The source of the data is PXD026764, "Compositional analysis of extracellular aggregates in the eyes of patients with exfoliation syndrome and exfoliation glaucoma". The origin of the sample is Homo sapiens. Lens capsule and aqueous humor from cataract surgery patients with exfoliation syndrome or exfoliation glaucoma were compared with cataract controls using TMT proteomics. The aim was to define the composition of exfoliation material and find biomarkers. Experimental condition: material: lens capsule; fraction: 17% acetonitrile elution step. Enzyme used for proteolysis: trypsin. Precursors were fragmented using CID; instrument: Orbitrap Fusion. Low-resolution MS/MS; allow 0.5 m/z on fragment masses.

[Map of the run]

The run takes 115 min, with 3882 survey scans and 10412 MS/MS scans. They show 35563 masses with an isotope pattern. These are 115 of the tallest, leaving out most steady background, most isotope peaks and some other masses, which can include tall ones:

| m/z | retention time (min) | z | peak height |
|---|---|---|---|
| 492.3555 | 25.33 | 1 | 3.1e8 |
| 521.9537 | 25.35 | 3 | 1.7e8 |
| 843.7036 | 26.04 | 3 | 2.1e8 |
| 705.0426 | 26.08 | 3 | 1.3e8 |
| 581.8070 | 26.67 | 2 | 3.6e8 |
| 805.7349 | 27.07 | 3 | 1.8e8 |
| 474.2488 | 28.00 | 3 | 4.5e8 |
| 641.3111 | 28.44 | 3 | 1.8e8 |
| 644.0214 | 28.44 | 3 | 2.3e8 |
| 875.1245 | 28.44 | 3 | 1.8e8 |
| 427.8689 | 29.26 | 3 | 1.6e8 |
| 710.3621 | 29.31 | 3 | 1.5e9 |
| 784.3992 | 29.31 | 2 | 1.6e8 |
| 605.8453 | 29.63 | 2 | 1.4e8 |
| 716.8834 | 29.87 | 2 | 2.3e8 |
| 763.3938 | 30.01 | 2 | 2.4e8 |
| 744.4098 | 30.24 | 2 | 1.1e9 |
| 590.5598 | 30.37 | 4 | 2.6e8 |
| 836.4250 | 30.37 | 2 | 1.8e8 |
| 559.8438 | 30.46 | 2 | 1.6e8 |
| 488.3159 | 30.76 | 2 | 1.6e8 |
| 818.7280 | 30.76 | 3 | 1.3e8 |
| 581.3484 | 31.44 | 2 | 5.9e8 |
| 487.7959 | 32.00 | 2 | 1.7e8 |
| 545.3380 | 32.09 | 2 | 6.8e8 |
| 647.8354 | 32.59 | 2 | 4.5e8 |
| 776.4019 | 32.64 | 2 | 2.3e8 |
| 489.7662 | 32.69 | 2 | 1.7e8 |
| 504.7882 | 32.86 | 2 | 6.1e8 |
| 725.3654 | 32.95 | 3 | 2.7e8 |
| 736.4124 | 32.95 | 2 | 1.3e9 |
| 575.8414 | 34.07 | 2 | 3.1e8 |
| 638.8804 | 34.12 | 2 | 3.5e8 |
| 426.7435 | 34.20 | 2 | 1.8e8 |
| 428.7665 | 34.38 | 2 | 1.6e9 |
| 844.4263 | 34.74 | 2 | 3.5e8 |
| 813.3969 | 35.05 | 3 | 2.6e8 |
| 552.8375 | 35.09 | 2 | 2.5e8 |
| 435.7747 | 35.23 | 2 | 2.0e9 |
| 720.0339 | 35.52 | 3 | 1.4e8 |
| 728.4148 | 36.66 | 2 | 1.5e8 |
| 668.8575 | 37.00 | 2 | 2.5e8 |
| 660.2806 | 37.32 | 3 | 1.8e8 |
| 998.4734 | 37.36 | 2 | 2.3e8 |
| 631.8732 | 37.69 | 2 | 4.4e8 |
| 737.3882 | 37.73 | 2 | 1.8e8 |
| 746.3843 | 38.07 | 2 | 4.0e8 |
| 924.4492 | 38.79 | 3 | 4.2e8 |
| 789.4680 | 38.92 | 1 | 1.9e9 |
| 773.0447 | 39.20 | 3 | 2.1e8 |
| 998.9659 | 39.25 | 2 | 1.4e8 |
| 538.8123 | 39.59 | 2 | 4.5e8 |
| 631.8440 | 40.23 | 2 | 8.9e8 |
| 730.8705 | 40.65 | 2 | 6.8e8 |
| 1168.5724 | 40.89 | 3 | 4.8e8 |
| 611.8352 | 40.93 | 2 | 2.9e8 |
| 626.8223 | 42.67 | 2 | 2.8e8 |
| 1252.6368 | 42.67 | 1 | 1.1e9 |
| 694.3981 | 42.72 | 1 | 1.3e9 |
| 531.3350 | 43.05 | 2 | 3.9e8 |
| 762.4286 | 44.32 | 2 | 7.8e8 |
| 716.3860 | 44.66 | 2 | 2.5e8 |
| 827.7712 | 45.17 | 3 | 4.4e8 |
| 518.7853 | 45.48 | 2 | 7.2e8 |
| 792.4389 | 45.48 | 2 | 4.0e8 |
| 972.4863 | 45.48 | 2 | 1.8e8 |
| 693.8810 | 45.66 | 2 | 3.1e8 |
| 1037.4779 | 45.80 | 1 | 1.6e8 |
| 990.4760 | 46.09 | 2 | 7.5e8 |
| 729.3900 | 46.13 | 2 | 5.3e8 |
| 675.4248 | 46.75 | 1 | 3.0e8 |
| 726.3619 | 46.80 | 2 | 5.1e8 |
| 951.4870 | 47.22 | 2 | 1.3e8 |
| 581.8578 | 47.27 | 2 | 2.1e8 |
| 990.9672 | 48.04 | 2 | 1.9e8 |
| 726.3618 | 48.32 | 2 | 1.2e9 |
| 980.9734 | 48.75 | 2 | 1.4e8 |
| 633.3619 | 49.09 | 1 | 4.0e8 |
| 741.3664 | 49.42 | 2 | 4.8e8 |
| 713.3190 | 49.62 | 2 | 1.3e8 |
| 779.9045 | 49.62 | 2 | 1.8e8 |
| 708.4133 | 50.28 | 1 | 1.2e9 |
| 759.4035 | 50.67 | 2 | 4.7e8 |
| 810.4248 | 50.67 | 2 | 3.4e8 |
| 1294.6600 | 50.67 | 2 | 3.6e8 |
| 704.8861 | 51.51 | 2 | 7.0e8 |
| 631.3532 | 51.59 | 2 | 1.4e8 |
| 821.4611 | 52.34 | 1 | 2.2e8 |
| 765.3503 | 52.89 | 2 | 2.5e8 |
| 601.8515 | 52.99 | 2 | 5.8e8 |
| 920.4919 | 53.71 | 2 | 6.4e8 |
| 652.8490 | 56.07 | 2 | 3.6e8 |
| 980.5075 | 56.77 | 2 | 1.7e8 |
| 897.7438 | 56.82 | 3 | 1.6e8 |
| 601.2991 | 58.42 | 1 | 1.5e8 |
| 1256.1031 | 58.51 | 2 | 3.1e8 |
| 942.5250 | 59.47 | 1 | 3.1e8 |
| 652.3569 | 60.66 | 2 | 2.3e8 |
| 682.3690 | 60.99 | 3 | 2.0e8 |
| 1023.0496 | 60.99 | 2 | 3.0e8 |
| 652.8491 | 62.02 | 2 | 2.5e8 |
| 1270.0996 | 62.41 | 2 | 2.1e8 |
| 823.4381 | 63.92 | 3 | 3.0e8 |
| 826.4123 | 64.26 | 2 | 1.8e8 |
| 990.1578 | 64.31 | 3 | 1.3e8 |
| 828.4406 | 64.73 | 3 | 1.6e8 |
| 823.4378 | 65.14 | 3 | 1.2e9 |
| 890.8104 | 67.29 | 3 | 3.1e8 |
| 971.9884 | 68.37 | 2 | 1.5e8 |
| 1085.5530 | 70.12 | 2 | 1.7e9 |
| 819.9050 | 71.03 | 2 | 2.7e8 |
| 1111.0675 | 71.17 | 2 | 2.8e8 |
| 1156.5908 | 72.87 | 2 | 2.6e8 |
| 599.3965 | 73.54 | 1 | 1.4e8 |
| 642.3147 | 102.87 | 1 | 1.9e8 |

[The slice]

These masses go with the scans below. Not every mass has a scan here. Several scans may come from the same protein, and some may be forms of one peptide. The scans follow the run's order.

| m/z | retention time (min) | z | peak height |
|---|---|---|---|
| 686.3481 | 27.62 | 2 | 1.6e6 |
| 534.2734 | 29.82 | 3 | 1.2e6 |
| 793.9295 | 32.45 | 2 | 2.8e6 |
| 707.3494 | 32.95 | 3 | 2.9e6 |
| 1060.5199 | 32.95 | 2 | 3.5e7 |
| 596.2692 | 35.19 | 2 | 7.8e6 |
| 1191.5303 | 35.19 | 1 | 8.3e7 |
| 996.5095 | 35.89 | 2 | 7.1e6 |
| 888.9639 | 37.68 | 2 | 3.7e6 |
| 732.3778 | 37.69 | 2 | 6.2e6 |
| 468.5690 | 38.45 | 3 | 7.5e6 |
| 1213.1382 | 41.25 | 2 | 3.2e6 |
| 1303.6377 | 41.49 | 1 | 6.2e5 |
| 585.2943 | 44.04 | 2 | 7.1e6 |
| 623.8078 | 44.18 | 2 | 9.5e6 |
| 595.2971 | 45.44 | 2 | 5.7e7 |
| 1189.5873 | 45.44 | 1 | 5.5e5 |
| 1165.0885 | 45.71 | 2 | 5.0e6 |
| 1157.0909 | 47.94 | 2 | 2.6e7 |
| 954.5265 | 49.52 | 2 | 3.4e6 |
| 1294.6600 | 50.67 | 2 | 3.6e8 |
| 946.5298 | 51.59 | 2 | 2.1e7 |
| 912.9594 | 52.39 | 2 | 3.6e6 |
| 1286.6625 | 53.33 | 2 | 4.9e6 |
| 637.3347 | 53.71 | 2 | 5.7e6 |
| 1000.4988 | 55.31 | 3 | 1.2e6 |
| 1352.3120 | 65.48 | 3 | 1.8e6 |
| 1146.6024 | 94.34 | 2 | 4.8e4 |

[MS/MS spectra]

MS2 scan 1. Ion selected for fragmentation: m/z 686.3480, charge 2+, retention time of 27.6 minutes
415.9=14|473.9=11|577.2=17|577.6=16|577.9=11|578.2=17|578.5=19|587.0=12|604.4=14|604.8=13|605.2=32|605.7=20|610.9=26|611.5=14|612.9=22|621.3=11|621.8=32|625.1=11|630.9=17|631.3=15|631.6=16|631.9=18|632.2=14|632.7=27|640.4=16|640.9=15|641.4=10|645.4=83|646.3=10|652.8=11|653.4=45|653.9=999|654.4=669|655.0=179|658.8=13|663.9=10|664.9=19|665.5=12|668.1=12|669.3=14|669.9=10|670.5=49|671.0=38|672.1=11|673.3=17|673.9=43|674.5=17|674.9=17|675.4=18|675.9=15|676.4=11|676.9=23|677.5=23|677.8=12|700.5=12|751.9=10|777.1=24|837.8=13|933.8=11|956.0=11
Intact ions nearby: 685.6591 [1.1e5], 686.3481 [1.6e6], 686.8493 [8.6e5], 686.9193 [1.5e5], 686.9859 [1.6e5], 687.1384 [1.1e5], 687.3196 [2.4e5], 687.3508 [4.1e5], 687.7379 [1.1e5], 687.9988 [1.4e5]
Assignments: none
Sequence: no confident match

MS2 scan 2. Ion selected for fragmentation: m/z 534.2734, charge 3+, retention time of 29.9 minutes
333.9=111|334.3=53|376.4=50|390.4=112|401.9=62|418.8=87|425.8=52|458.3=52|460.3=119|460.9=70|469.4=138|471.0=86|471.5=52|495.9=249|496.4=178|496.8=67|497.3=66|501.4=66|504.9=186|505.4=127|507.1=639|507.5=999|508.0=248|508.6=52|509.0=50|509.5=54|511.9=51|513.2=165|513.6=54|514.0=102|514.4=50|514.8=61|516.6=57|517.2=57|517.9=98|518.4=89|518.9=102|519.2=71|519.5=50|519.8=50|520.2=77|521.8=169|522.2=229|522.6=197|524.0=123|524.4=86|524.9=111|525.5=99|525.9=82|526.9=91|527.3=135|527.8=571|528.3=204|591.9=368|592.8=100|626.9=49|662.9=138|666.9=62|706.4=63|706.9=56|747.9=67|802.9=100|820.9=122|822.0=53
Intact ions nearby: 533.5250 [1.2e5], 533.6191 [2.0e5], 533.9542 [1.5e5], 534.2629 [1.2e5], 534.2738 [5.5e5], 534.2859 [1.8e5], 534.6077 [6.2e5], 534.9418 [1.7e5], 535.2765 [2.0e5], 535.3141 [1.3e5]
Assignments:
591.9 → y5
662.9 → y6 +A
820.9 → y8 +GT
666.9 → b4
333.9 → b4(2+)
390.4 → b5(2+) +L
418.8 → b6(2+) +G
469.4 → b7(2+) +T
504.9 → b8(2+) +A
517.9 → y4-NH3
524.0 → a3
527.8 → precursor-H2O(3+)
592.8 → y5 iso1
822.0 → y8 iso1
Sequence: [+229.1629]-HGQDLGTAGSC[+57.0215]LR
ID confidence: 90%
Protein: Collagen alpha-1(IV) chain (COL4A1, P02462) (or a close relative)

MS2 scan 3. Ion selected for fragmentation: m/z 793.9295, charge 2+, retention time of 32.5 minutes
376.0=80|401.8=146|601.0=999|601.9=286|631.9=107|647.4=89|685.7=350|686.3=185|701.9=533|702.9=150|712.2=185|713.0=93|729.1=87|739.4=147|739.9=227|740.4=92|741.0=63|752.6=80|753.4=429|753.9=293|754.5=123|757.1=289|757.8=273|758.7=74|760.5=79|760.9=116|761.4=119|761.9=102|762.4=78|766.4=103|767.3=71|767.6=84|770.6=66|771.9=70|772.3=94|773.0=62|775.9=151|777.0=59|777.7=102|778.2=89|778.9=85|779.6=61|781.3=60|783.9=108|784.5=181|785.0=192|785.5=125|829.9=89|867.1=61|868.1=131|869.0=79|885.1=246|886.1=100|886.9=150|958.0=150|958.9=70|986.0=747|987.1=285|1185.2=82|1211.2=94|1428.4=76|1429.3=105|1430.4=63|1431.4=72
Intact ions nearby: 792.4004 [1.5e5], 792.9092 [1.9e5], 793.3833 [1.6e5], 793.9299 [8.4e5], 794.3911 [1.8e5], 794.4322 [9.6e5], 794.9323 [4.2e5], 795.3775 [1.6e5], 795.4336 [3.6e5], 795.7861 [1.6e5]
Assignments:
376.0 → y1 +K[+229.1629]
601.0 → y4 +PGA
757.1 → y6 +GV
885.1 → y7 +Q
1185.2 → y10 +QGD
401.8 → b2 +[+229.1629]-GD
701.9 → b5 +QGD
829.9 → b6 +Q
886.9 → b7 +G
986.0 → b8 +V
1211.2 → b11 +PGA
867.1 → y7-H2O
868.1 → y7-NH3
784.5 → precursor-H2O(2+)
601.9 → y4 iso1
702.9 → b5 iso1
886.1 → y7 iso1
987.1 → b8 iso1
Sequence: [+229.1629]-GDQGDQGVPGAK[+229.1629]
ID confidence: 95%
Protein: Collagen alpha-1(IV) chain (COL4A1, P02462)

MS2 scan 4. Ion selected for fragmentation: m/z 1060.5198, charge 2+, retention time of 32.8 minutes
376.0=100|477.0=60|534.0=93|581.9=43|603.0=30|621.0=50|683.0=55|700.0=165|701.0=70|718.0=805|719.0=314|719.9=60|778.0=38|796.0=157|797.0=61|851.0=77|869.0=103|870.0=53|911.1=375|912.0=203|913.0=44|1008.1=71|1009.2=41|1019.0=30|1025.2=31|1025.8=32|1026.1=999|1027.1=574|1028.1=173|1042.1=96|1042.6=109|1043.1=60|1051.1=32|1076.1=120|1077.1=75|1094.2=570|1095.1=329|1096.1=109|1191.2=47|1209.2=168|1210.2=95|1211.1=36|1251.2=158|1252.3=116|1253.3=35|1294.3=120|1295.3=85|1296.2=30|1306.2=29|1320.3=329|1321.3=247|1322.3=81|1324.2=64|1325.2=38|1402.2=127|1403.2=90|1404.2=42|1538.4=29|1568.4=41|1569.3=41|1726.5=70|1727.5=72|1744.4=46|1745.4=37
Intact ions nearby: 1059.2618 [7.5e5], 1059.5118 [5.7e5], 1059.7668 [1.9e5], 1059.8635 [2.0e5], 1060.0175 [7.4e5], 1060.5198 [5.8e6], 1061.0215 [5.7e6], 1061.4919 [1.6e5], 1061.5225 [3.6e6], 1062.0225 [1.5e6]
Assignments:
376.0 → y1 +K[+229.1629]
477.0 → y2 +T
534.0 → y3 +G
621.0 → y4 +S
718.0 → y5 +P
869.0 → y6 +C[+47.9847]
1094.2 → y8 +PQ
1209.2 → y9 +D
1324.2 → y10 +D
1538.4 → y12 +TI
581.9 → b3 +[+229.1629]-HSQ
683.0 → b4 +T
796.0 → b5 +I
911.1 → b6 +D
1026.1 → b7 +D
1251.2 → b9 +PQ
1402.2 → b10 +C[+47.9847]
1744.4 → b14
603.0 → y4-H2O
700.0 → y5-H2O
851.0 → y6-H2O
1076.1 → y8-H2O
1191.2 → y9-H2O
1306.2 → y10-H2O
778.0 → b5-H2O
1008.1 → b7-H2O
1568.4 → b12-H2O
1726.5 → b14-H2O
1051.1 → precursor-H2O(2+)
719.0 → y5 iso1
797.0 → b5 iso1
870.0 → y6 iso1
912.0 → b6 iso1
1027.1 → b7 iso1
1095.1 → y8 iso1
1210.2 → y9 iso1
1252.3 → b9 iso1
1325.2 → y10 iso1
1403.2 → b10 iso1
1745.4 → b14 iso1
Sequence: [+229.1629]-HSQTIDDPQC[+47.9847]PSGTK[+229.1629]
ID confidence: 90%
Protein: Collagen alpha-1(IV) chain (COL4A1, P02462)

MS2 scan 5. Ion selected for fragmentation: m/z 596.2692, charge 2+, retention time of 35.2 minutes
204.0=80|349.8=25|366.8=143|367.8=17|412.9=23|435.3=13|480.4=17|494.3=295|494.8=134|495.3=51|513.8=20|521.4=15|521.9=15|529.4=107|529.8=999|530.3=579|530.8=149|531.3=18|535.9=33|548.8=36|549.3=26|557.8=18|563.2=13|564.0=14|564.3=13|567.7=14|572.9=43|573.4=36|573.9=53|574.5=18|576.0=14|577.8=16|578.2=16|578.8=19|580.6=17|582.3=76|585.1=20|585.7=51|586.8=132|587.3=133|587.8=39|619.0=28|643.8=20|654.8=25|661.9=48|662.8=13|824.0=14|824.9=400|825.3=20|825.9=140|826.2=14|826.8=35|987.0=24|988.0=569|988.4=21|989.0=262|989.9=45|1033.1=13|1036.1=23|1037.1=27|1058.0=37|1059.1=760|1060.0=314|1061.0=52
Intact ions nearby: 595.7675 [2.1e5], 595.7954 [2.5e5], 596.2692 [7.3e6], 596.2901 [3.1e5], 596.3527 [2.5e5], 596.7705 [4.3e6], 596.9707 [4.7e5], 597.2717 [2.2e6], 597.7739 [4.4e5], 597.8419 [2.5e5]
Assignments:
204.0 → y2 +AN
366.8 → y3 +Y
529.8 → y4 +Y
661.9 → b4
824.9 → b5 +Y
988.0 → b6 +Y
1059.1 → b7 +A
349.8 → y3-NH3
586.8 → precursor-H2O(2+)
367.8 → y3 iso1
662.8 → b4 iso1
1060.0 → b7 iso1
Sequence: [+229.1629]-GTC[+57.0215]NYYAN
ID confidence: 90%
Protein: Collagen alpha-1(IV) chain (COL4A1, P02462) (or a close relative)

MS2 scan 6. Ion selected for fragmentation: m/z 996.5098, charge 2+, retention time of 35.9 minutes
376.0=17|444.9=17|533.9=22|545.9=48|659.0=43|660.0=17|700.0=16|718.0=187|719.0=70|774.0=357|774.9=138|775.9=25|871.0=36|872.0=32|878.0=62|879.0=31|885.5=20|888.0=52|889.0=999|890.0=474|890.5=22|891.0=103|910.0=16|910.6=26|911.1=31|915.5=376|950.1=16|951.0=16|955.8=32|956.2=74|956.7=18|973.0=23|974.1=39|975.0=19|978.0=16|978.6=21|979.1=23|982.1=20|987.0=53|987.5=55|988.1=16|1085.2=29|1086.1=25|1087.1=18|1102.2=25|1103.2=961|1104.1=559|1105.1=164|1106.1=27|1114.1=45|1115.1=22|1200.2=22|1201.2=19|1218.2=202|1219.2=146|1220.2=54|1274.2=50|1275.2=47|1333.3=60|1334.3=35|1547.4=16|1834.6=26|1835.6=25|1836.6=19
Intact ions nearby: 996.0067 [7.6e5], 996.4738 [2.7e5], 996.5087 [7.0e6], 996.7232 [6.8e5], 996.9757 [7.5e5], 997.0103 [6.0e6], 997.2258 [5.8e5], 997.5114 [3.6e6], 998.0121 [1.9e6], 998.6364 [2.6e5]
Compared with scan 4, this peptide measures about 128.02 Da lighter. The peaks in common include that scan's y3 and y5. Shifted by that mass: that scan's b10 to 1274.2 (b9 here).
Assignments:
533.9 → y3 +GTK[+229.1629]
718.0 → y5 +PS
878.0 → y6 +C[+57.0215]
1103.2 → y8 +PQ
1218.2 → y9 +D
1333.3 → y10 +D
444.9 → b2 +[+229.1629]-SQ
545.9 → b3 +T
659.0 → b4 +I
889.0 → b6 +DD
1114.1 → b8 +PQ
1274.2 → b9 +C[+57.0215]
1085.2 → y8-H2O
1200.2 → y9-H2O
871.0 → b6-H2O
774.0 → b5 or y12(2+)
987.0 → precursor-H2O(2+)
660.0 → b4 iso1
719.0 → y5 iso1
879.0 → y6 iso1
890.0 → b6 iso1
1104.1 → y8 iso1
1115.1 → b8 iso1
1219.2 → y9 iso1
1275.2 → b9 iso1
1334.3 → y10 iso1
Sequence: [+229.1629]-SQTIDDPQC[+57.0215]PSGTK[+229.1629]
ID confidence: 99%
Protein: Collagen alpha-1(IV) chain (COL4A1, P02462)

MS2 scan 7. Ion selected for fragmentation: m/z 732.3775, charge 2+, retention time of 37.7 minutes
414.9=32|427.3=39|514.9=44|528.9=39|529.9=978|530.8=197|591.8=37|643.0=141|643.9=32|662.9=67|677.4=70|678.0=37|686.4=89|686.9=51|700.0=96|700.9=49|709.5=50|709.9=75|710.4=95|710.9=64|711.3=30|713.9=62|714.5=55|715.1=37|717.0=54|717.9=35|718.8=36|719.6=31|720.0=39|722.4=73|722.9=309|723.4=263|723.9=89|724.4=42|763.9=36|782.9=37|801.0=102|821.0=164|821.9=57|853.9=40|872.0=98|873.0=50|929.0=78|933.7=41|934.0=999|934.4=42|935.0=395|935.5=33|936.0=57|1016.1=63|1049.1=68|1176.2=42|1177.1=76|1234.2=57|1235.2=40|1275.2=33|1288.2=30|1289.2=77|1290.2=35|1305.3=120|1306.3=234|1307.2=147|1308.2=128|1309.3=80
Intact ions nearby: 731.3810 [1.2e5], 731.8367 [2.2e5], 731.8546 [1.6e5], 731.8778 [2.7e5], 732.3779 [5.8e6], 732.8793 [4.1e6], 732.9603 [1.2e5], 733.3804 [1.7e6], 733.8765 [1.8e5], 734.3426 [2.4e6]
Relative to scan 2, this peptide measures about 137.06 Da lighter. Recurring here: scan 2's y6 and y8. Shifted by that mass: scan 2's b4 to 529.9 (b3 here).
Assignments:
662.9 → y6
763.9 → y7 +T
821.0 → y8 +G
934.0 → y9 +L
1049.1 → y10 +D
1177.1 → y11 +Q
414.9 → b2 +[+229.1629]-GQ
529.9 → b3 +D
643.0 → b4 +L
700.0 → b5 +G
801.0 → b6 +T
872.0 → b7 +A
929.0 → b8 +G
1016.1 → b9 +S
1176.2 → b10 +C[+57.0215]
1289.2 → b11 +L
722.9 → precursor-H2O(2+)
530.8 → b3 iso1
643.9 → b4 iso1
700.9 → b5 iso1
821.9 → y8 iso1
873.0 → b7 iso1
1290.2 → b11 iso1
Sequence: [+229.1629]-GQDLGTAGSC[+57.0215]LR
ID confidence: 99%
Protein: Collagen alpha-1(IV) chain (COL4A1, P02462) (or a close relative)

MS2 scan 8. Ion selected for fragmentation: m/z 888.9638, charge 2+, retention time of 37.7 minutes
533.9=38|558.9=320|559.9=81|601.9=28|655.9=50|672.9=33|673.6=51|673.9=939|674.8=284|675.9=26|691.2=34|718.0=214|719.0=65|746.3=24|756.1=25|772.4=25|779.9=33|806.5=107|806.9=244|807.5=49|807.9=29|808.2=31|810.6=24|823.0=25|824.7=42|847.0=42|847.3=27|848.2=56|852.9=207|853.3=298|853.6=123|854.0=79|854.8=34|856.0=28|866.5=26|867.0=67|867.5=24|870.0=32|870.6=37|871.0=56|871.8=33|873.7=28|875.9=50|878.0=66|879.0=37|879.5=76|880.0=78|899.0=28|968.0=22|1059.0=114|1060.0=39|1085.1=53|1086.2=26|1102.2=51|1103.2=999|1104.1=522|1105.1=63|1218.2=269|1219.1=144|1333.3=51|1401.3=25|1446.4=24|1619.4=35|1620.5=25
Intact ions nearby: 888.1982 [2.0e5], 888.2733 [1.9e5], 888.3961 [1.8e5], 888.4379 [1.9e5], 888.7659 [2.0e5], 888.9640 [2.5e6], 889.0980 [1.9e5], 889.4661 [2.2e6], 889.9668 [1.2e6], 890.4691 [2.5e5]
Compared with scan 6, this peptide measures about 215.09 Da lighter. Recurring here: scan 6's y3, y5, y6, y8, y9 and y10. Shifted by that mass: that scan's b6 to 673.9 (b4 here), b8 to 899.0 (b6 here), b9 to 1059.0 (b7 here).
Assignments:
533.9 → y3 +GTK[+229.1629]
718.0 → y5 +PS
878.0 → y6 +C[+57.0215]
1103.2 → y8 +PQ
1218.2 → y9 +D
1333.3 → y10 +D
1446.4 → y11 +I
558.9 → b3 +[+229.1629]-TID
673.9 → b4 +D
899.0 → b6 +PQ
1059.0 → b7 +C[+57.0215]
1401.3 → b11
1085.1 → y8-H2O
655.9 → b4-H2O
871.0 → a6
559.9 → b3 iso1
674.8 → b4 iso1
719.0 → y5 iso1
879.0 → y6 iso1
1060.0 → b7 iso1
1104.1 → y8 iso1
1219.1 → y9 iso1
Sequence: [+229.1629]-TIDDPQC[+57.0215]PSGTK[+229.1629]
ID confidence: 98%
Protein: Collagen alpha-1(IV) chain (COL4A1, P02462)

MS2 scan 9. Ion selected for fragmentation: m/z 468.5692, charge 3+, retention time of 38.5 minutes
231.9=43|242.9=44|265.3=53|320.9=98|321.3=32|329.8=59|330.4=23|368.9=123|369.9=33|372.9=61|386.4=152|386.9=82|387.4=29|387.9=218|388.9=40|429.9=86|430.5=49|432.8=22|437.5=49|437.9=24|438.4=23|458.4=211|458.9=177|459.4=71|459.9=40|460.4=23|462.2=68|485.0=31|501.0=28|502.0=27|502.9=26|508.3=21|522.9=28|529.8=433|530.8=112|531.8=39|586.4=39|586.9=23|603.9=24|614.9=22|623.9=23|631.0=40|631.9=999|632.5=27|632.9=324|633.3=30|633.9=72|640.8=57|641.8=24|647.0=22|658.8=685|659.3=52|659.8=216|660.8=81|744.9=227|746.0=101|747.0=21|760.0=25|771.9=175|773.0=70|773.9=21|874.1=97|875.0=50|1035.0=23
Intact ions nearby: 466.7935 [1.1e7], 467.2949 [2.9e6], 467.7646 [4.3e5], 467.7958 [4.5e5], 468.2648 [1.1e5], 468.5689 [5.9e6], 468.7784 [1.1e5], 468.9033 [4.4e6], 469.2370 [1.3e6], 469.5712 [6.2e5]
Assignments:
529.8 → y4
658.8 → y5 +E
329.8 → y5(2+)
771.9 → y6 +I
386.4 → y6(2+)
387.9 → b2 +[+229.1629]-SA
485.0 → b3 +P
631.9 → b4 +F
744.9 → b5 +I
874.1 → b6 +E
320.9 → y5-H2O(2+)
388.9 → b2 iso1
530.8 → y4 iso1
746.0 → b5 iso1
773.0 → y6 iso1
875.0 → b6 iso1
Sequence: [+229.1629]-SAPFIEC[+57.0215]HGR[+0.9840]
ID confidence: 75%
Alternative assignments: another sequence or form (25%)
Protein: Collagen alpha-1(IV) chain (COL4A1, P02462) (or a close relative), if the peptide is right

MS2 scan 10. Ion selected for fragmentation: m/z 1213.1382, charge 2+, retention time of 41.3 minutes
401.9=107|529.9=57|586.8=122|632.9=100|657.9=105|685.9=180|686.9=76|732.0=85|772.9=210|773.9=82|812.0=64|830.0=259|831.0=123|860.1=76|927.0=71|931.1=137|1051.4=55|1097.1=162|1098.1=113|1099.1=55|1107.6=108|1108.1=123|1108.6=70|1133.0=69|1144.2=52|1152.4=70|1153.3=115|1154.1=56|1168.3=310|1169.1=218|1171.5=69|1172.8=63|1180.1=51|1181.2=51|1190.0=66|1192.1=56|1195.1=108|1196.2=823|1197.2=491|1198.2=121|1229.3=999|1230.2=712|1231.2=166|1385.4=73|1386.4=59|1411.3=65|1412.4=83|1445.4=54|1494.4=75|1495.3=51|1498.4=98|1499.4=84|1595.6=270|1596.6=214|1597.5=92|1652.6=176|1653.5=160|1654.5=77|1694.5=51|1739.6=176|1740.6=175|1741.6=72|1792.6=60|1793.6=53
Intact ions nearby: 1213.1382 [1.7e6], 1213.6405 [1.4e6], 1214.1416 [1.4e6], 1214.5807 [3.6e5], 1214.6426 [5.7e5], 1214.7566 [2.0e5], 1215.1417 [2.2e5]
Assignments:
632.9 → y3 +QEK[+229.1629]
732.0 → y4 +V
860.1 → y5 +Q
931.1 → y6 +A
1229.3 → y9 +P[+15.9949]GQ
1385.4 → y11 +GV
1498.4 → y12 +P[+15.9949]
1595.6 → y13 +P
1652.6 → y14 +G
1739.6 → y15 +S
401.9 → b2 +[+229.1629]-GD
529.9 → b3 +Q
586.8 → b4 +G
685.9 → b5 +V
772.9 → b6 +S
830.0 → b7 +G
927.0 → b8 +P
1097.1 → b10 +P[+15.9949]G
1196.2 → b11 +V
1494.4 → b14 +P[+15.9949]GQ
1792.6 → b17 +AQV
812.0 → b7-H2O
657.9 → a5
1168.3 → a11
686.9 → b5 iso1
773.9 → b6 iso1
831.0 → b7 iso1
1098.1 → b10 iso1
1197.2 → b11 iso1
1230.2 → y9 iso1
1386.4 → y11 iso1
1495.3 → b14 iso1
1499.4 → y12 iso1
1596.6 → y13 iso1
1653.5 → y14 iso1
1740.6 → y15 iso1
1793.6 → b17 iso1
Sequence: [+229.1629]-GDQGVSGPP[+15.9949]GVP[+15.9949]GQAQVQEK[+229.1629]
ID confidence: 70%
Alternative assignments: another sequence or form (30%)
Protein: Collagen alpha-1(IV) chain (COL4A1, P02462), if the peptide is right

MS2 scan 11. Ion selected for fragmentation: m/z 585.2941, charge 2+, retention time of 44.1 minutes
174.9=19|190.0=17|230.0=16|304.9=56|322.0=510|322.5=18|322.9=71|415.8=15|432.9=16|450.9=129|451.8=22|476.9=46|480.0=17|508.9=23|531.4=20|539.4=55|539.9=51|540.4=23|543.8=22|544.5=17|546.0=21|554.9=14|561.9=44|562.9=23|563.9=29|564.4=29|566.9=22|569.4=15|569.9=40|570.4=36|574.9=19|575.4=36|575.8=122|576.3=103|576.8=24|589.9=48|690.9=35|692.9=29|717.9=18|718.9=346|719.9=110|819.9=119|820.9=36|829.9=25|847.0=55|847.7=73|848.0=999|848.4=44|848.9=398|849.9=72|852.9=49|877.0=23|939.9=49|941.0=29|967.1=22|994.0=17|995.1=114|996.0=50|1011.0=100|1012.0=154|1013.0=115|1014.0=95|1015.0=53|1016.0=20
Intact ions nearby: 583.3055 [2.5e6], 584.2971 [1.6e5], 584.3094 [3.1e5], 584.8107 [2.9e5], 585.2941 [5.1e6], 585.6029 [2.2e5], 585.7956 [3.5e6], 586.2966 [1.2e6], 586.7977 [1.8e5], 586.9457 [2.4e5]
Assignments:
322.0 → y2 +FR
450.9 → y3 +E
692.9 → y5 +LE
852.9 → y6 +C[+57.0215]
476.9 → b2 +[+229.1629]-SC[+57.0215]
589.9 → b3 +L
718.9 → b4 +E
848.0 → b5 +E
995.1 → b6 +F
304.9 → y2-NH3
829.9 → b5-H2O
819.9 → a5
575.8 → precursor-H2O(2+)
451.8 → y3 iso1
719.9 → b4 iso1
996.0 → b6 iso1
Sequence: [+229.1629]-SC[+57.0215]LEEFR
ID confidence: 95%
Protein: Collagen alpha-1(IV) chain (COL4A1, P02462) (or a close relative)

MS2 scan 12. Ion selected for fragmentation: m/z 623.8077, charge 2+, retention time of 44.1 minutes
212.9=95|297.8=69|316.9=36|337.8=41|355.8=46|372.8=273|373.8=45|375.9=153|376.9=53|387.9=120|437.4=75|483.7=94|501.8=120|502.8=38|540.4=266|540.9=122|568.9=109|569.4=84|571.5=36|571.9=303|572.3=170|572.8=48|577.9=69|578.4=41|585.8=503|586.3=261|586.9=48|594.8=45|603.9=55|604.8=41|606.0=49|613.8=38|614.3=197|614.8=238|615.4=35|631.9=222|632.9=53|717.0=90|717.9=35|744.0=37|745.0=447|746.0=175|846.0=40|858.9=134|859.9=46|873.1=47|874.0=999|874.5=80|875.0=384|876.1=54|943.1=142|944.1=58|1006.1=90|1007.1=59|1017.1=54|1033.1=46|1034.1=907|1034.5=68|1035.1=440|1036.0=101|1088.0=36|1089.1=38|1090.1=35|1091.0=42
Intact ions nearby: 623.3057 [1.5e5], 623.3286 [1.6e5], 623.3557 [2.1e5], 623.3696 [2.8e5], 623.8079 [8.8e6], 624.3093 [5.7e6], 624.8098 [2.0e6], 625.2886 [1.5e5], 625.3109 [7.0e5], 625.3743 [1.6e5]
Assignments:
212.9 → y2 +HG
372.8 → y3 +C[+57.0215]
501.8 → y4 +E
614.8 → y5 +I
858.9 → y7 +PF
316.9 → b1 +[+229.1629]-S
387.9 → b2 +A
631.9 → b4 +PF
745.0 → b5 +I
874.0 → b6 +E
1034.1 → b7 +C[+57.0215]
585.8 → b8(2+) +H
483.7 → y4-H2O
744.0 → y6-H2O
1006.1 → a7
614.3 → precursor-H2O(2+)
373.8 → y3 iso1
502.8 → y4 iso1
632.9 → b4 iso1
746.0 → b5 iso1
859.9 → y7 iso1
Sequence: [+229.1629]-SAPFIEC[+57.0215]HG
ID confidence: 99%
Protein: Collagen alpha-1(IV) chain (COL4A1, P02462) (or a close relative)

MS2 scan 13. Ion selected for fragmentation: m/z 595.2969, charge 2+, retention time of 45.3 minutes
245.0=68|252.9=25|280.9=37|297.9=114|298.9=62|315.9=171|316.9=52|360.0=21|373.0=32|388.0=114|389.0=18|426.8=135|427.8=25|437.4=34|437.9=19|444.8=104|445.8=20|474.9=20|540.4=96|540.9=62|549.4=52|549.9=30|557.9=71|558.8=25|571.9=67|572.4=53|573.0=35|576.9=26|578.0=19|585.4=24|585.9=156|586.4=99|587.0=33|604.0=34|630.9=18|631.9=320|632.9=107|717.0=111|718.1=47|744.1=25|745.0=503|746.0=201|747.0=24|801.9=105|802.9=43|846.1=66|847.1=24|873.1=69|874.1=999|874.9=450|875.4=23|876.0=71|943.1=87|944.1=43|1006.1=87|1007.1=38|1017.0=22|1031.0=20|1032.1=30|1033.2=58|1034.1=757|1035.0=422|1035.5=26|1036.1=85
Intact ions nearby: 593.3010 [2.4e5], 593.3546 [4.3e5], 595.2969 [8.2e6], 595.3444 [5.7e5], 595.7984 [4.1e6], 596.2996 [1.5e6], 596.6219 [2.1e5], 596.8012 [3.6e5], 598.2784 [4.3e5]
Compared with scan 12, this peptide measures about 57.02 Da lighter. Recurring here: that scan's b2, b4, b5, b6 and b7. Shifted by that mass: that scan's y3 to 315.9 (y2 here), y4 to 444.8 (y3 here), y5 to 557.9 (y4 here), y7 to 801.9 (y6 here).
Assignments:
315.9 → y2 +C[+57.0215]H
444.8 → y3 +E
557.9 → y4 +I
801.9 → y6 +PF
873.1 → y7 +A
388.0 → b2 +[+229.1629]-SA
631.9 → b4 +PF
745.0 → b5 +I
874.1 → b6 +E
1034.1 → b7 +C[+57.0215]
297.9 → y2-H2O
426.8 → y3-H2O
360.0 → a2
717.0 → a5
585.9 → precursor-H2O(2+)
389.0 → b2 iso1
427.8 → y3-H2O iso1
445.8 → y3 iso1
558.8 → y4 iso1
632.9 → b4 iso1
746.0 → b5 iso1
802.9 → y6 iso1
874.9 → b6 iso1
1035.0 → b7 iso1
Sequence: [+229.1629]-SAPFIEC[+57.0215]H
ID confidence: 95%
Protein: Collagen alpha-1(IV) chain (COL4A1, P02462) (or a close relative)

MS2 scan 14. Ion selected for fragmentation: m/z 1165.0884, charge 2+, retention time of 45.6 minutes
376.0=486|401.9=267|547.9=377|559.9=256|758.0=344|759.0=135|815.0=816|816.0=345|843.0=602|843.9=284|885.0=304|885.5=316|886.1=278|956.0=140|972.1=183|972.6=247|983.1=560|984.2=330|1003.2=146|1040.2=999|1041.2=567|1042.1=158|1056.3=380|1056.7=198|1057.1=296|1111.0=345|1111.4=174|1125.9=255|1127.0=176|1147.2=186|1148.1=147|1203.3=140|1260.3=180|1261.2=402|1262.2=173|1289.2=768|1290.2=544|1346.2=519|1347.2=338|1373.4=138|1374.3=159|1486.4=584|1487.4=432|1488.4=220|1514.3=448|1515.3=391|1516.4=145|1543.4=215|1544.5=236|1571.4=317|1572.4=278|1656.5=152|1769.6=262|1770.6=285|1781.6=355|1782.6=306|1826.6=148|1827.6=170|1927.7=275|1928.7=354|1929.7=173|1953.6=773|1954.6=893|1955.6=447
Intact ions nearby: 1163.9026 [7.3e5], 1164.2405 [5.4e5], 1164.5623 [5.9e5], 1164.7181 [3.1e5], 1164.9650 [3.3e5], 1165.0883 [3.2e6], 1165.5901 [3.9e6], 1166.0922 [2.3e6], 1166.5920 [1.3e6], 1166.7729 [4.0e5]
Assignments:
376.0 → y1 +K[+229.1629]
547.9 → y3 +GD
758.0 → y5 +PI
815.0 → y6 +G
983.1 → y8 +PA
1040.2 → y9 +G
1203.3 → y10 +Y
1260.3 → y11 +G
1373.4 → y12 +P[+15.9949]
1486.4 → y13 +P[+15.9949]
1543.4 → y14 +G
1656.5 → y15 +P[+15.9949]
1769.6 → y16 +P[+15.9949]
885.5 → y16(2+)
1826.6 → y17 +G
1927.7 → y18 +T
401.9 → b2 +[+229.1629]-GD
559.9 → b4 +TG
843.0 → b7 +P[+15.9949]P[+15.9949]G
956.0 → b8 +P[+15.9949]
1289.2 → b11 +P[+15.9949]GY
1346.2 → b12 +G
1514.3 → b14 +PA
1571.4 → b15 +G
1781.6 → b17 +PI
1953.6 → b19 +GD
759.0 → y5 iso1
816.0 → y6 iso1
843.9 → b7 iso1
984.2 → y8 iso1
1041.2 → y9 iso1
1290.2 → b11 iso1
1347.2 → b12 iso1
1487.4 → y13 iso1
1515.3 → b14 iso1
1544.5 → y14 iso1
1572.4 → b15 iso1
1770.6 → y16 iso1
1782.6 → b17 iso1
1827.6 → y17 iso1
1928.7 → y18 iso1
1954.6 → b19 iso1
Sequence: [+229.1629]-GDTGP[+15.9949]P[+15.9949]GP[+15.9949]P[+15.9949]GYGPAGPIGDK[+229.1629]
ID confidence: 90%
Protein: Collagen alpha-1(IV) chain (COL4A1, P02462)

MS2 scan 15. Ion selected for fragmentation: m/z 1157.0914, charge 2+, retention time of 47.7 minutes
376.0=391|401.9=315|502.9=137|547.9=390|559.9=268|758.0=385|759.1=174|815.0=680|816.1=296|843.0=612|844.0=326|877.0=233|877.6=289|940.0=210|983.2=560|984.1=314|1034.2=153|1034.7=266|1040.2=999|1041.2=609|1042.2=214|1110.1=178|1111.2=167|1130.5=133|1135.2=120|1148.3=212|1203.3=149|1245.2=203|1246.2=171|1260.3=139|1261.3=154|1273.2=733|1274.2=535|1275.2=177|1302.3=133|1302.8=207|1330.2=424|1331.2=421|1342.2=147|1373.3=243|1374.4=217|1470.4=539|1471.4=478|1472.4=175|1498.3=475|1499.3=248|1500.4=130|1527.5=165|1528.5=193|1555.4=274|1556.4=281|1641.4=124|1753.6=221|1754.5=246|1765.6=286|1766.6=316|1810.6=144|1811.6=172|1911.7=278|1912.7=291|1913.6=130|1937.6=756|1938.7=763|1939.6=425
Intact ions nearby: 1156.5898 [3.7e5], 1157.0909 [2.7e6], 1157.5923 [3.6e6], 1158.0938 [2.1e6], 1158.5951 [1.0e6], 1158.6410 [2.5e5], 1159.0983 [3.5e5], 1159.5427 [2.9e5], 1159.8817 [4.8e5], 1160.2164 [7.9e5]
Against scan 14, this peptide measures about 15.99 Da lighter. Shared peaks include scan 14's y3, y5, y6, y8, y9, y10, y11 and y12. Moved by the same mass: that scan's b8 to 940.0, b11 to 1273.2, b12 to 1330.2, b14 to 1498.3, b15 to 1555.4.
Assignments:
376.0 → y1 +K[+229.1629]
547.9 → y3 +GD
758.0 → y5 +PI
815.0 → y6 +G
983.2 → y8 +PA
1040.2 → y9 +G
1203.3 → y10 +Y
1260.3 → y11 +G
1373.3 → y12 +P[+15.9949]
1470.4 → y13 +P
1527.5 → y14 +G
1753.6 → y16 +P[+15.9949]P[+15.9949]
877.6 → y16(2+)
1810.6 → y17 +G
1911.7 → y18 +T
401.9 → b2 +[+229.1629]-GD
502.9 → b3 +T
559.9 → b4 +G
843.0 → b7 +P[+15.9949]P[+15.9949]G
940.0 → b8 +P
1110.1 → b10 +P[+15.9949]G
1273.2 → b11 +Y
1330.2 → b12 +G
1498.3 → b14 +PA
1555.4 → b15 +G
1765.6 → b17 +PI
1937.6 → b19 +GD
1245.2 → a11
1302.3 → a12
759.1 → y5 iso1
816.1 → y6 iso1
844.0 → b7 iso1
984.1 → y8 iso1
1041.2 → y9 iso1
1274.2 → b11 iso1
1331.2 → b12 iso1
1374.4 → y12 iso1
1471.4 → y13 iso1
1499.3 → b14 iso1
1528.5 → y14 iso1
1556.4 → b15 iso1
1754.5 → y16 iso1
1766.6 → b17 iso1
1811.6 → y17 iso1
1912.7 → y18 iso1
1938.7 → b19 iso1
Sequence: [+229.1629]-GDTGP[+15.9949]P[+15.9949]GPP[+15.9949]GYGPAGPIGDK[+229.1629]
ID confidence: 80%
Alternative assignments: another sequence or form (20%)
Protein: Collagen alpha-1(IV) chain (COL4A1, P02462), if the peptide is right

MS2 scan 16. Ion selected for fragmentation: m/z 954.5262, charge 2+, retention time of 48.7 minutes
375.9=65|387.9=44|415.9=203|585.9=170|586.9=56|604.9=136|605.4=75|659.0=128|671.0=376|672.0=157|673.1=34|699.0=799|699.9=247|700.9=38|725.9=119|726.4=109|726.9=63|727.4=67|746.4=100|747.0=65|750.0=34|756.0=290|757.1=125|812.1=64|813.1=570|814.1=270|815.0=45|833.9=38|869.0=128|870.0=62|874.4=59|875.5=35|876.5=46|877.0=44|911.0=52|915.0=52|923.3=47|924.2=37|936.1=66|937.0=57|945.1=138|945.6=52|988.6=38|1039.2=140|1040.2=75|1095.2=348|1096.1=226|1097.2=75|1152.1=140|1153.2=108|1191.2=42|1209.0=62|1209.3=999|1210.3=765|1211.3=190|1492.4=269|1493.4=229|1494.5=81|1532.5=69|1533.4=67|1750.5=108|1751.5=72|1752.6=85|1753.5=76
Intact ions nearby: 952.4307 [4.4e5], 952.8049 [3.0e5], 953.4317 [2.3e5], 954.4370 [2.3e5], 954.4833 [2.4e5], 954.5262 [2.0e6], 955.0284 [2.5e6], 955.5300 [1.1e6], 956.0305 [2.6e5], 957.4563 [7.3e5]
Assignments:
375.9 → y1 +K[+229.1629]
659.0 → y4 +P[+15.9949]GL
756.0 → y5 +P
813.1 → y6 +G
1039.2 → y8 +PE
1209.3 → y10 +P[+15.9949]G
604.9 → y10(2+)
1492.4 → y13 +P[+15.9949]GL
746.4 → y13(2+)
415.9 → b2 +[+229.1629]-GE
585.9 → b4 +P[+15.9949]G
699.0 → b5 +L
812.1 → b6 +P[+15.9949]
869.0 → b7 +G
1095.2 → b9 +PE
1152.1 → b10 +G
1532.5 → b14
1191.2 → y10-H2O
387.9 → a2
671.0 → a5
945.1 → precursor-H2O(2+)
586.9 → b4 iso1
699.9 → b5 iso1
757.1 → y5 iso1
814.1 → y6 iso1
870.0 → b7 iso1
1040.2 → y8 iso1
1096.1 → b9 iso1
1153.2 → b10 iso1
1210.3 → y10 iso1
1493.4 → y13 iso1
1533.4 → b14 iso1
Sequence: [+229.1629]-GEP[+15.9949]GLP[+15.9949]GPEGPP[+15.9949]GLK[+229.1629]
ID confidence: 70%
Alternative assignments: another sequence or form (30%)
Protein: Collagen alpha-1(IV) chain (COL4A1, P02462), if the peptide is right

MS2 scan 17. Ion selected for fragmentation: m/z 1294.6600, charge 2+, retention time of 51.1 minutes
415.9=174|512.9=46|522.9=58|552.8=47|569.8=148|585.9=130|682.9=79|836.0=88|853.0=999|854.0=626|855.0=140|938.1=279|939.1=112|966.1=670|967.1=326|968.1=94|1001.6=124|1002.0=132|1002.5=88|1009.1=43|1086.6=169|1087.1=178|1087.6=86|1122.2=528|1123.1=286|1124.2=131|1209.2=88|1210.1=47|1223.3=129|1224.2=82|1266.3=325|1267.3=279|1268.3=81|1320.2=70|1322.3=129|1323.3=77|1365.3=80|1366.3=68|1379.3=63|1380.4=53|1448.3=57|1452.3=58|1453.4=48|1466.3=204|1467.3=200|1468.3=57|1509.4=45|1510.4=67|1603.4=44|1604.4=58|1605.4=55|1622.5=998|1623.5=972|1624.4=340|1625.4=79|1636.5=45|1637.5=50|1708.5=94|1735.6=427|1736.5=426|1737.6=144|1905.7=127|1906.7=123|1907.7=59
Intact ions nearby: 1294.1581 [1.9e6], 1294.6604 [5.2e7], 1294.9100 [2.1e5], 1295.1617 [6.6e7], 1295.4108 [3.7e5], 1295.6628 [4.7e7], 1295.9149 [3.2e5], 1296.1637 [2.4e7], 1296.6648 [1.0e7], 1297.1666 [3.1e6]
Assignments:
512.9 → y5
569.8 → y6 +G
1009.1 → y11
1122.2 → y12 +P[+15.9949]
1209.2 → y13 +S
1266.3 → y14 +G
1365.3 → y15 +V
1452.3 → y16 +S
1509.4 → y17 +G
1622.5 → y18 +P[+15.9949]
1735.6 → y19 +L
1002.0 → y22(2+) +PP[+15.9949]G
1087.1 → y24(2+) +P[+15.9949]G
585.9 → b4
966.1 → b8
1223.3 → b11 +P[+15.9949]GS
1322.3 → b12 +V
1379.3 → b13 +G
1466.3 → b14 +S
1636.5 → b16 +P[+15.9949]G
552.8 → y6-NH3
1604.4 → y18-H2O
1448.3 → b14-H2O
938.1 → a8
415.9 → y4 or b2
836.0 → y9-NH3 or b7-NH3
853.0 → y9 or b7
1905.7 → y21 or b19
967.1 → b8 iso1
1123.1 → y12 iso1
1210.1 → y13 iso1
1224.2 → b11 iso1
1267.3 → y14 iso1
1323.3 → b12 iso1
1366.3 → y15 iso1
1380.4 → b13 iso1
1453.4 → y16 iso1
1467.3 → b14 iso1
1623.5 → y18 iso1
1637.5 → b16 iso1
1736.5 → y19 iso1
Sequence: [+229.1629]-GEP[+15.9949]GPP[+15.9949]GLP[+15.9949]GSVGSP[+15.9949]GVP[+15.9949]GIGPP[+15.9949]GAR
ID confidence: 60%
Alternative assignments: [+229.1629]-GEP[+15.9949]GPP[+15.9949]GLP[+15.9949]GSVGSP[+15.9949]GVP[+15.9949]GIGP[+15.9949]PGAR (5%); another sequence or form (35%)
The site of the modification is ambiguous.
Protein: Collagen alpha-1(IV) chain (COL4A1, P02462), if the peptide is right

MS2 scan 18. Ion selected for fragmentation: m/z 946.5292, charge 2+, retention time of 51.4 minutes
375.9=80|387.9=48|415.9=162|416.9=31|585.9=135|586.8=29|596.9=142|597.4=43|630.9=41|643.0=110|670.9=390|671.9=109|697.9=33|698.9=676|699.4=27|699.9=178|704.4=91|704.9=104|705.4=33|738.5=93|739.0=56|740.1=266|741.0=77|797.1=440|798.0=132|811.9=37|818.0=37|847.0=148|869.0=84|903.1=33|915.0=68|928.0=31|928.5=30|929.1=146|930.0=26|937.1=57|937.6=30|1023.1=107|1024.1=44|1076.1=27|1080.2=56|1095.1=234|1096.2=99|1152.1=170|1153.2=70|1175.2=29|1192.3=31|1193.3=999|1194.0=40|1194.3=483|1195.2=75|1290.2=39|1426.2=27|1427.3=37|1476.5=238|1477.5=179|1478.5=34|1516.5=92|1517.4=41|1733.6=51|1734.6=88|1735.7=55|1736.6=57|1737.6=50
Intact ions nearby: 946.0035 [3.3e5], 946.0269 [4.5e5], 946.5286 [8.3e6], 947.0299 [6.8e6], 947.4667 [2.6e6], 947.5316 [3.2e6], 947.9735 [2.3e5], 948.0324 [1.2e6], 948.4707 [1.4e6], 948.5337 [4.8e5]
Assignments:
375.9 → y1 +K[+229.1629]
643.0 → y4 +PGL
740.1 → y5 +P
797.1 → y6 +G
1023.1 → y8 +PE
1080.2 → y9 +G
1193.3 → y10 +P[+15.9949]
596.9 → y10(2+)
1476.5 → y13 +P[+15.9949]GL
738.5 → y13(2+)
415.9 → b2 +[+229.1629]-GE
585.9 → b4 +P[+15.9949]G
698.9 → b5 +L
811.9 → b6 +P[+15.9949]
869.0 → b7 +G
1095.1 → b9 +PE
1152.1 → b10 +G
1516.5 → b14
1175.2 → y10-H2O
387.9 → a2
670.9 → a5
937.1 → precursor-H2O(2+)
416.9 → b2 iso1
586.8 → b4 iso1
741.0 → y5 iso1
798.0 → y6 iso1
1024.1 → y8 iso1
1096.2 → b9 iso1
1153.2 → b10 iso1
1477.5 → y13 iso1
1517.4 → b14 iso1
Sequence: [+229.1629]-GEP[+15.9949]GLP[+15.9949]GPEGPPGLK[+229.1629]
ID confidence: 70%
Alternative assignments: another sequence or form (30%)
Protein: Collagen alpha-1(IV) chain (COL4A1, P02462), if the peptide is right

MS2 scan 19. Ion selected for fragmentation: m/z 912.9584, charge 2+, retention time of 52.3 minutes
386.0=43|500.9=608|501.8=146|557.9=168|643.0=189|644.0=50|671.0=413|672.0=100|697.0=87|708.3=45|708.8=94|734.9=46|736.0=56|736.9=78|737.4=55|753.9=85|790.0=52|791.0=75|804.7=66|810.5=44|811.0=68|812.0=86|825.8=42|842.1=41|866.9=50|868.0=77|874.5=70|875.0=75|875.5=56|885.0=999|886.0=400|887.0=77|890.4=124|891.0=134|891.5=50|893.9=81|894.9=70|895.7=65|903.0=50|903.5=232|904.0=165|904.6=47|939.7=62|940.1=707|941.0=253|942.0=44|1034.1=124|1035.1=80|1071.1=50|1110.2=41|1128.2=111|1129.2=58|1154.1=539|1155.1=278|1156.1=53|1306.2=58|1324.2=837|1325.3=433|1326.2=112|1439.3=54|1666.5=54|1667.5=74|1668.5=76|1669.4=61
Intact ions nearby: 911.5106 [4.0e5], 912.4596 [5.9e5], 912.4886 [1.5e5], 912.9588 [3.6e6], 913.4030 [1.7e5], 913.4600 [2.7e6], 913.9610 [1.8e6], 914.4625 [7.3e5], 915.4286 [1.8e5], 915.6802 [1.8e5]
Assignments: none
Sequence: not identified

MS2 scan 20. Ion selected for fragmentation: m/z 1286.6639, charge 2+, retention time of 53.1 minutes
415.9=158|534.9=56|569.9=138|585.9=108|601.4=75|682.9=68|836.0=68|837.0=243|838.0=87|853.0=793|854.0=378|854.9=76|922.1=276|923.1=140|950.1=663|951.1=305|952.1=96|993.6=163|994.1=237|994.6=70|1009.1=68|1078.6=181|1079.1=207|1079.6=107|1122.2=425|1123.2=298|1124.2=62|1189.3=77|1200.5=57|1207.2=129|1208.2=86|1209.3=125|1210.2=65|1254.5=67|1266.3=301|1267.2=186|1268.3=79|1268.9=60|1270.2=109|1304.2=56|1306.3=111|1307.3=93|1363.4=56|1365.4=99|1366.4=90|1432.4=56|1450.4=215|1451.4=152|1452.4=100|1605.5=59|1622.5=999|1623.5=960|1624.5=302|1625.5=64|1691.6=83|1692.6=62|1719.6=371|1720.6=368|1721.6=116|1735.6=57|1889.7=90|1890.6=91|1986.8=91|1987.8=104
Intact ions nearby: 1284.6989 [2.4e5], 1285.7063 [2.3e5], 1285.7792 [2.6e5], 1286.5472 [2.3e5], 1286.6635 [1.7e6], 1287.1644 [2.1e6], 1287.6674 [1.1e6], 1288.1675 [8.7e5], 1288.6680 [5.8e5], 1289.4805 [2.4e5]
Assignments:
569.9 → y6
853.0 → y9 +P[+15.9949]GI
1009.1 → y11 +GV
1122.2 → y12 +P[+15.9949]
1209.3 → y13 +S
1266.3 → y14 +G
1365.4 → y15 +V
1452.4 → y16 +S
1622.5 → y18 +P[+15.9949]G
1735.6 → y19 +L
1889.7 → y21 +PG
1986.8 → y22 +P
994.1 → y22(2+)
1078.6 → y24(2+) +P[+15.9949]G
585.9 → b4
837.0 → b7 +PPG
950.1 → b8 +L
1207.2 → b11 +P[+15.9949]GS
1306.3 → b12 +V
1363.4 → b13 +G
1450.4 → b14 +S
1719.6 → b17 +P[+15.9949]GV
836.0 → y9-NH3
1605.5 → y18-NH3
1189.3 → b11-H2O
1432.4 → b14-H2O
922.1 → a8
415.9 → y4 or b2
838.0 → b7 iso1
854.0 → y9 iso1
951.1 → b8 iso1
1123.2 → y12 iso1
1208.2 → b11 iso1
1210.2 → y13 iso1
1267.2 → y14 iso1
1307.3 → b12 iso1
1366.4 → y15 iso1
1451.4 → b14 iso1
1623.5 → y18 iso1
1720.6 → b17 iso1
1890.6 → y21 iso1
1987.8 → y22 iso1
Sequence: [+229.1629]-GEP[+15.9949]GPPGLP[+15.9949]GSVGSP[+15.9949]GVP[+15.9949]GIGPP[+15.9949]GAR
ID confidence: 50%
Alternative assignments: [+229.1629]-GEPGPP[+15.9949]GLP[+15.9949]GSVGSP[+15.9949]GVPGIGP[+15.9949]P[+15.9949]GAR (5%); [+229.1629]-GEPGPP[+15.9949]GLP[+15.9949]GSVGSP[+15.9949]GVP[+15.9949]GIGPP[+15.9949]GAR (5%); [+229.1629]-GEP[+15.9949]GPPGLP[+15.9949]GSVGSP[+15.9949]GVP[+15.9949]GIGP[+15.9949]PGAR (5%); another sequence or form (35%)
The site of the modification is ambiguous.
Protein: Collagen alpha-1(IV) chain (COL4A1, P02462), if the peptide is right

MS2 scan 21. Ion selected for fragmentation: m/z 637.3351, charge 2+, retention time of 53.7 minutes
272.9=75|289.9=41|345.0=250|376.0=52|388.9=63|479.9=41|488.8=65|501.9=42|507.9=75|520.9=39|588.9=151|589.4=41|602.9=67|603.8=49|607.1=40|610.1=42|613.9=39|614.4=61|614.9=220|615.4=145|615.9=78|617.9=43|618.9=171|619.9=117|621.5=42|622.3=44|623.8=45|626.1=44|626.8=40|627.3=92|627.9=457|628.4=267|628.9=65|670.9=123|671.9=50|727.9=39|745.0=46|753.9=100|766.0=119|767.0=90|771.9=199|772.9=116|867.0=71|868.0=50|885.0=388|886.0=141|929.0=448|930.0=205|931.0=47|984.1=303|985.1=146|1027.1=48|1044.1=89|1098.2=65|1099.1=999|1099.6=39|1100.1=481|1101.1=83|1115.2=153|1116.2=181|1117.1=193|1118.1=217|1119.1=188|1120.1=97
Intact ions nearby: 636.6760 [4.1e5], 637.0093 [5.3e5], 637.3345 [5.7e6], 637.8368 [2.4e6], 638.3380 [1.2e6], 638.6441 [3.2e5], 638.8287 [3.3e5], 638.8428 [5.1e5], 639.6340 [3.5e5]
Assignments:
289.9 → y2 +DR
388.9 → y3 +V
501.9 → y4 +L
602.9 → y5 +T
766.0 → y6 +Y
929.0 → y7 +Y
345.0 → b1 +[+229.1629]-D
507.9 → b2 +Y
670.9 → b3 +Y
771.9 → b4 +T
885.0 → b5 +L
984.1 → b6 +V
1099.1 → b7 +D
753.9 → b4-H2O
867.0 → b5-H2O
479.9 → a2
627.9 → precursor-H2O(2+)
671.9 → b3 iso1
772.9 → b4 iso1
868.0 → b5-H2O iso1
886.0 → b5 iso1
930.0 → y7 iso1
985.1 → b6 iso1
Sequence: [+229.1629]-DYYTLVDR
ID confidence: 98%
Protein: Retinol-binding protein 3 (RBP3, P10745)

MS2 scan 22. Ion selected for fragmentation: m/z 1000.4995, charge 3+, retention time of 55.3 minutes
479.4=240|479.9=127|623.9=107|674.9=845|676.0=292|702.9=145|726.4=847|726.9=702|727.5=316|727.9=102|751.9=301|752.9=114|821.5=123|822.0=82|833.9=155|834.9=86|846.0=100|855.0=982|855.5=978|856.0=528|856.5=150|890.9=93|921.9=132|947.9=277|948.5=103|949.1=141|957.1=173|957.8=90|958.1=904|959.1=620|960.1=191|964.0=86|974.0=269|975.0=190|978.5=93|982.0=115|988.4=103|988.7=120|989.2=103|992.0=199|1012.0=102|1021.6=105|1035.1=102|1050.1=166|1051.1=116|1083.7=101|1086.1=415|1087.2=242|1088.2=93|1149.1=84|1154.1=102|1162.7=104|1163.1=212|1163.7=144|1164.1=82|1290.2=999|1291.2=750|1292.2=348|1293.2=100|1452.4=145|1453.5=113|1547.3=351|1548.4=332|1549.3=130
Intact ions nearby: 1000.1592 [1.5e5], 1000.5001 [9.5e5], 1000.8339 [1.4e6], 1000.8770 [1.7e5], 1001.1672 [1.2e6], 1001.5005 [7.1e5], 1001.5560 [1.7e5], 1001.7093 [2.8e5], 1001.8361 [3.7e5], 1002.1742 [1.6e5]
Assignments:
674.9 → y4
958.1 → y7 +P[+15.9949]GL
479.4 → y7(2+)
1086.1 → y9 +GA
1452.4 → y13
726.4 → y13(2+)
855.0 → y16(2+) +P[+15.9949]GS
947.9 → y18(2+) +GQ
1083.7 → y21(2+) +GTP[+15.9949]
1149.1 → y22(2+) +M
702.9 → b5
833.9 → b6 +M
890.9 → b7 +G
992.0 → b8 +T
1290.2 → b11 +P[+15.9949]GQ
1547.3 → b14 +P[+15.9949]GS
957.1 → b18(2+)
1021.6 → b20(2+) +GA
1163.1 → b23(2+) +P[+15.9949]GL
821.5 → b15-H2O(2+)
676.0 → y4 iso1
834.9 → b6 iso1
959.1 → y7 iso1
1291.2 → b11 iso1
1453.5 → y13 iso1
1548.4 → b14 iso1
Sequence: [+229.1629]-GEMGVMGTP[+15.9949]GQP[+15.9949]GSP[+15.9949]GPVGAP[+15.9949]GLP[+15.9949]GEK[+229.1629]
ID confidence: 35%
Alternative assignments: another sequence or form (65%)
Protein: Collagen alpha-1(IV) chain (COL4A1, P02462), if the peptide is right

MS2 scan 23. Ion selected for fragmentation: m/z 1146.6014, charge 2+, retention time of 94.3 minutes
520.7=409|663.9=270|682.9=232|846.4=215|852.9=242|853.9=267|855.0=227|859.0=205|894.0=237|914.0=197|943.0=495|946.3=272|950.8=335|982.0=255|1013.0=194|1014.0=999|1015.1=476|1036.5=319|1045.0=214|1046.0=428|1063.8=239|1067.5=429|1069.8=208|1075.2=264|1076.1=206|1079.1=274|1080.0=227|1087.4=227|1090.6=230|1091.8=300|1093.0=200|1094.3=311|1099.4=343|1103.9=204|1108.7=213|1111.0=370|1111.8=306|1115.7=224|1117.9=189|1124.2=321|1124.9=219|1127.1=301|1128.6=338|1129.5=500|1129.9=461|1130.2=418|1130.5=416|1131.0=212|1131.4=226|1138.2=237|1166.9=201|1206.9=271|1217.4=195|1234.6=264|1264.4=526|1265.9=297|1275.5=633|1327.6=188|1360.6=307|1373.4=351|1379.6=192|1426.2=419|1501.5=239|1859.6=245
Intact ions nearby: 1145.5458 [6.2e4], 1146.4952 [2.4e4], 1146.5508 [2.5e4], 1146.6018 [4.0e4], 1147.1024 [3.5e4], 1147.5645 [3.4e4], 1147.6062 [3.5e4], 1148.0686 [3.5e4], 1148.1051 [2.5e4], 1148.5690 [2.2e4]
Assignments:
946.3 → y8
1275.5 → b11
Sequence: [+229.1629]-LSGAVLFEDGGASERERGGR
ID confidence: 30%
Alternative assignments: [+229.1629]-SDLEANSEALIQEIDFLR (15%); another sequence or form (55%)
Another sequence also explains some of the peaks.

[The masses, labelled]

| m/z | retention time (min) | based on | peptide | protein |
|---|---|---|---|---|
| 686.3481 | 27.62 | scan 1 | unlabelled | - |
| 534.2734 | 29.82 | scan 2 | [+229.1629]-HGQDLGTAGSC[+57.0215]LR | COL4A1 (or a close relative) |
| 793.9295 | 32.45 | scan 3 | [+229.1629]-GDQGDQGVPGAK[+229.1629] | COL4A1 |
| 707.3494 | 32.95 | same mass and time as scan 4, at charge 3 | [+229.1629]-HSQTIDDPQC[+47.9847]PSGTK[+229.1629] | COL4A1 |
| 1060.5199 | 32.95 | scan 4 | [+229.1629]-HSQTIDDPQC[+47.9847]PSGTK[+229.1629] | COL4A1 |
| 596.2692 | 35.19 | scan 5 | [+229.1629]-GTC[+57.0215]NYYAN | COL4A1 (or a close relative) |
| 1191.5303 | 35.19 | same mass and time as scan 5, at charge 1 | [+229.1629]-GTC[+57.0215]NYYAN | COL4A1 (or a close relative) |
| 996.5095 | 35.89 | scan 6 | [+229.1629]-SQTIDDPQC[+57.0215]PSGTK[+229.1629] | COL4A1 |
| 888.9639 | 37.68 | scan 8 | [+229.1629]-TIDDPQC[+57.0215]PSGTK[+229.1629] | COL4A1 |
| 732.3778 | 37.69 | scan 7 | [+229.1629]-GQDLGTAGSC[+57.0215]LR | COL4A1 (or a close relative) |
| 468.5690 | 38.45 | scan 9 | [+229.1629]-SAPFIEC[+57.0215]HGR[+0.9840] (uncertain) | COL4A1 (or a close relative), if the peptide is right |
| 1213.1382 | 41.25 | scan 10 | [+229.1629]-GDQGVSGPP[+15.9949]GVP[+15.9949]GQAQVQEK[+229.1629] (uncertain) | COL4A1, if the peptide is right |
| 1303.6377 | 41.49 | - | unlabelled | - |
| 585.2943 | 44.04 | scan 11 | [+229.1629]-SC[+57.0215]LEEFR | COL4A1 (or a close relative) |
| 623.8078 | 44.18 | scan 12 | [+229.1629]-SAPFIEC[+57.0215]HG | COL4A1 (or a close relative) |
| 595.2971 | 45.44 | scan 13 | [+229.1629]-SAPFIEC[+57.0215]H | COL4A1 (or a close relative) |
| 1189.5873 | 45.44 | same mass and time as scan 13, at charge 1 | [+229.1629]-SAPFIEC[+57.0215]H | COL4A1 (or a close relative) |
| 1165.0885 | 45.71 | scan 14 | [+229.1629]-GDTGP[+15.9949]P[+15.9949]GP[+15.9949]P[+15.9949]GYGPAGPIGDK[+229.1629] | COL4A1 |
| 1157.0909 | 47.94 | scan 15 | [+229.1629]-GDTGP[+15.9949]P[+15.9949]GPP[+15.9949]GYGPAGPIGDK[+229.1629] (uncertain) | COL4A1, if the peptide is right |
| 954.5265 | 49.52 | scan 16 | [+229.1629]-GEP[+15.9949]GLP[+15.9949]GPEGPP[+15.9949]GLK[+229.1629] (uncertain) | COL4A1, if the peptide is right |
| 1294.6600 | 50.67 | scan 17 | [+229.1629]-GEP[+15.9949]GPP[+15.9949]GLP[+15.9949]GSVGSP[+15.9949]GVP[+15.9949]GIGPP[+15.9949]GAR (uncertain) | COL4A1, if the peptide is right |
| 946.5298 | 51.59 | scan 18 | [+229.1629]-GEP[+15.9949]GLP[+15.9949]GPEGPPGLK[+229.1629] (uncertain) | COL4A1, if the peptide is right |
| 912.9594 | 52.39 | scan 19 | unlabelled | - |
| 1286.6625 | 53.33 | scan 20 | [+229.1629]-GEP[+15.9949]GPPGLP[+15.9949]GSVGSP[+15.9949]GVP[+15.9949]GIGPP[+15.9949]GAR (uncertain) | COL4A1, if the peptide is right |
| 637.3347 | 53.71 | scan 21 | [+229.1629]-DYYTLVDR | RBP3 |
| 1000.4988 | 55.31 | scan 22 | [+229.1629]-GEMGVMGTP[+15.9949]GQP[+15.9949]GSP[+15.9949]GPVGAP[+15.9949]GLP[+15.9949]GEK[+229.1629] (only a guess) | COL4A1, if the peptide is right |
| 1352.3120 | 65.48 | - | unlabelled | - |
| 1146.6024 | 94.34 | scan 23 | [+229.1629]-LSGAVLFEDGGASERERGGR (only a guess) | - |

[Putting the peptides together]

- Scans 2, 3, 4, 5, 6, 7, 8, 11, 12, 13 and 14: 11 peptides of Collagen alpha-1(IV) chain (COL4A1, P02462). These scans cover residues 598-617, 1329-1340, 1451-1465, 1483-1495, 1603-1618 and 1620-1627 of its 1669 residues. 6 of the peptides could also come from a close relative. Scans 9, 10, 15, 16, 17, 18, 20 and 22 may belong here too.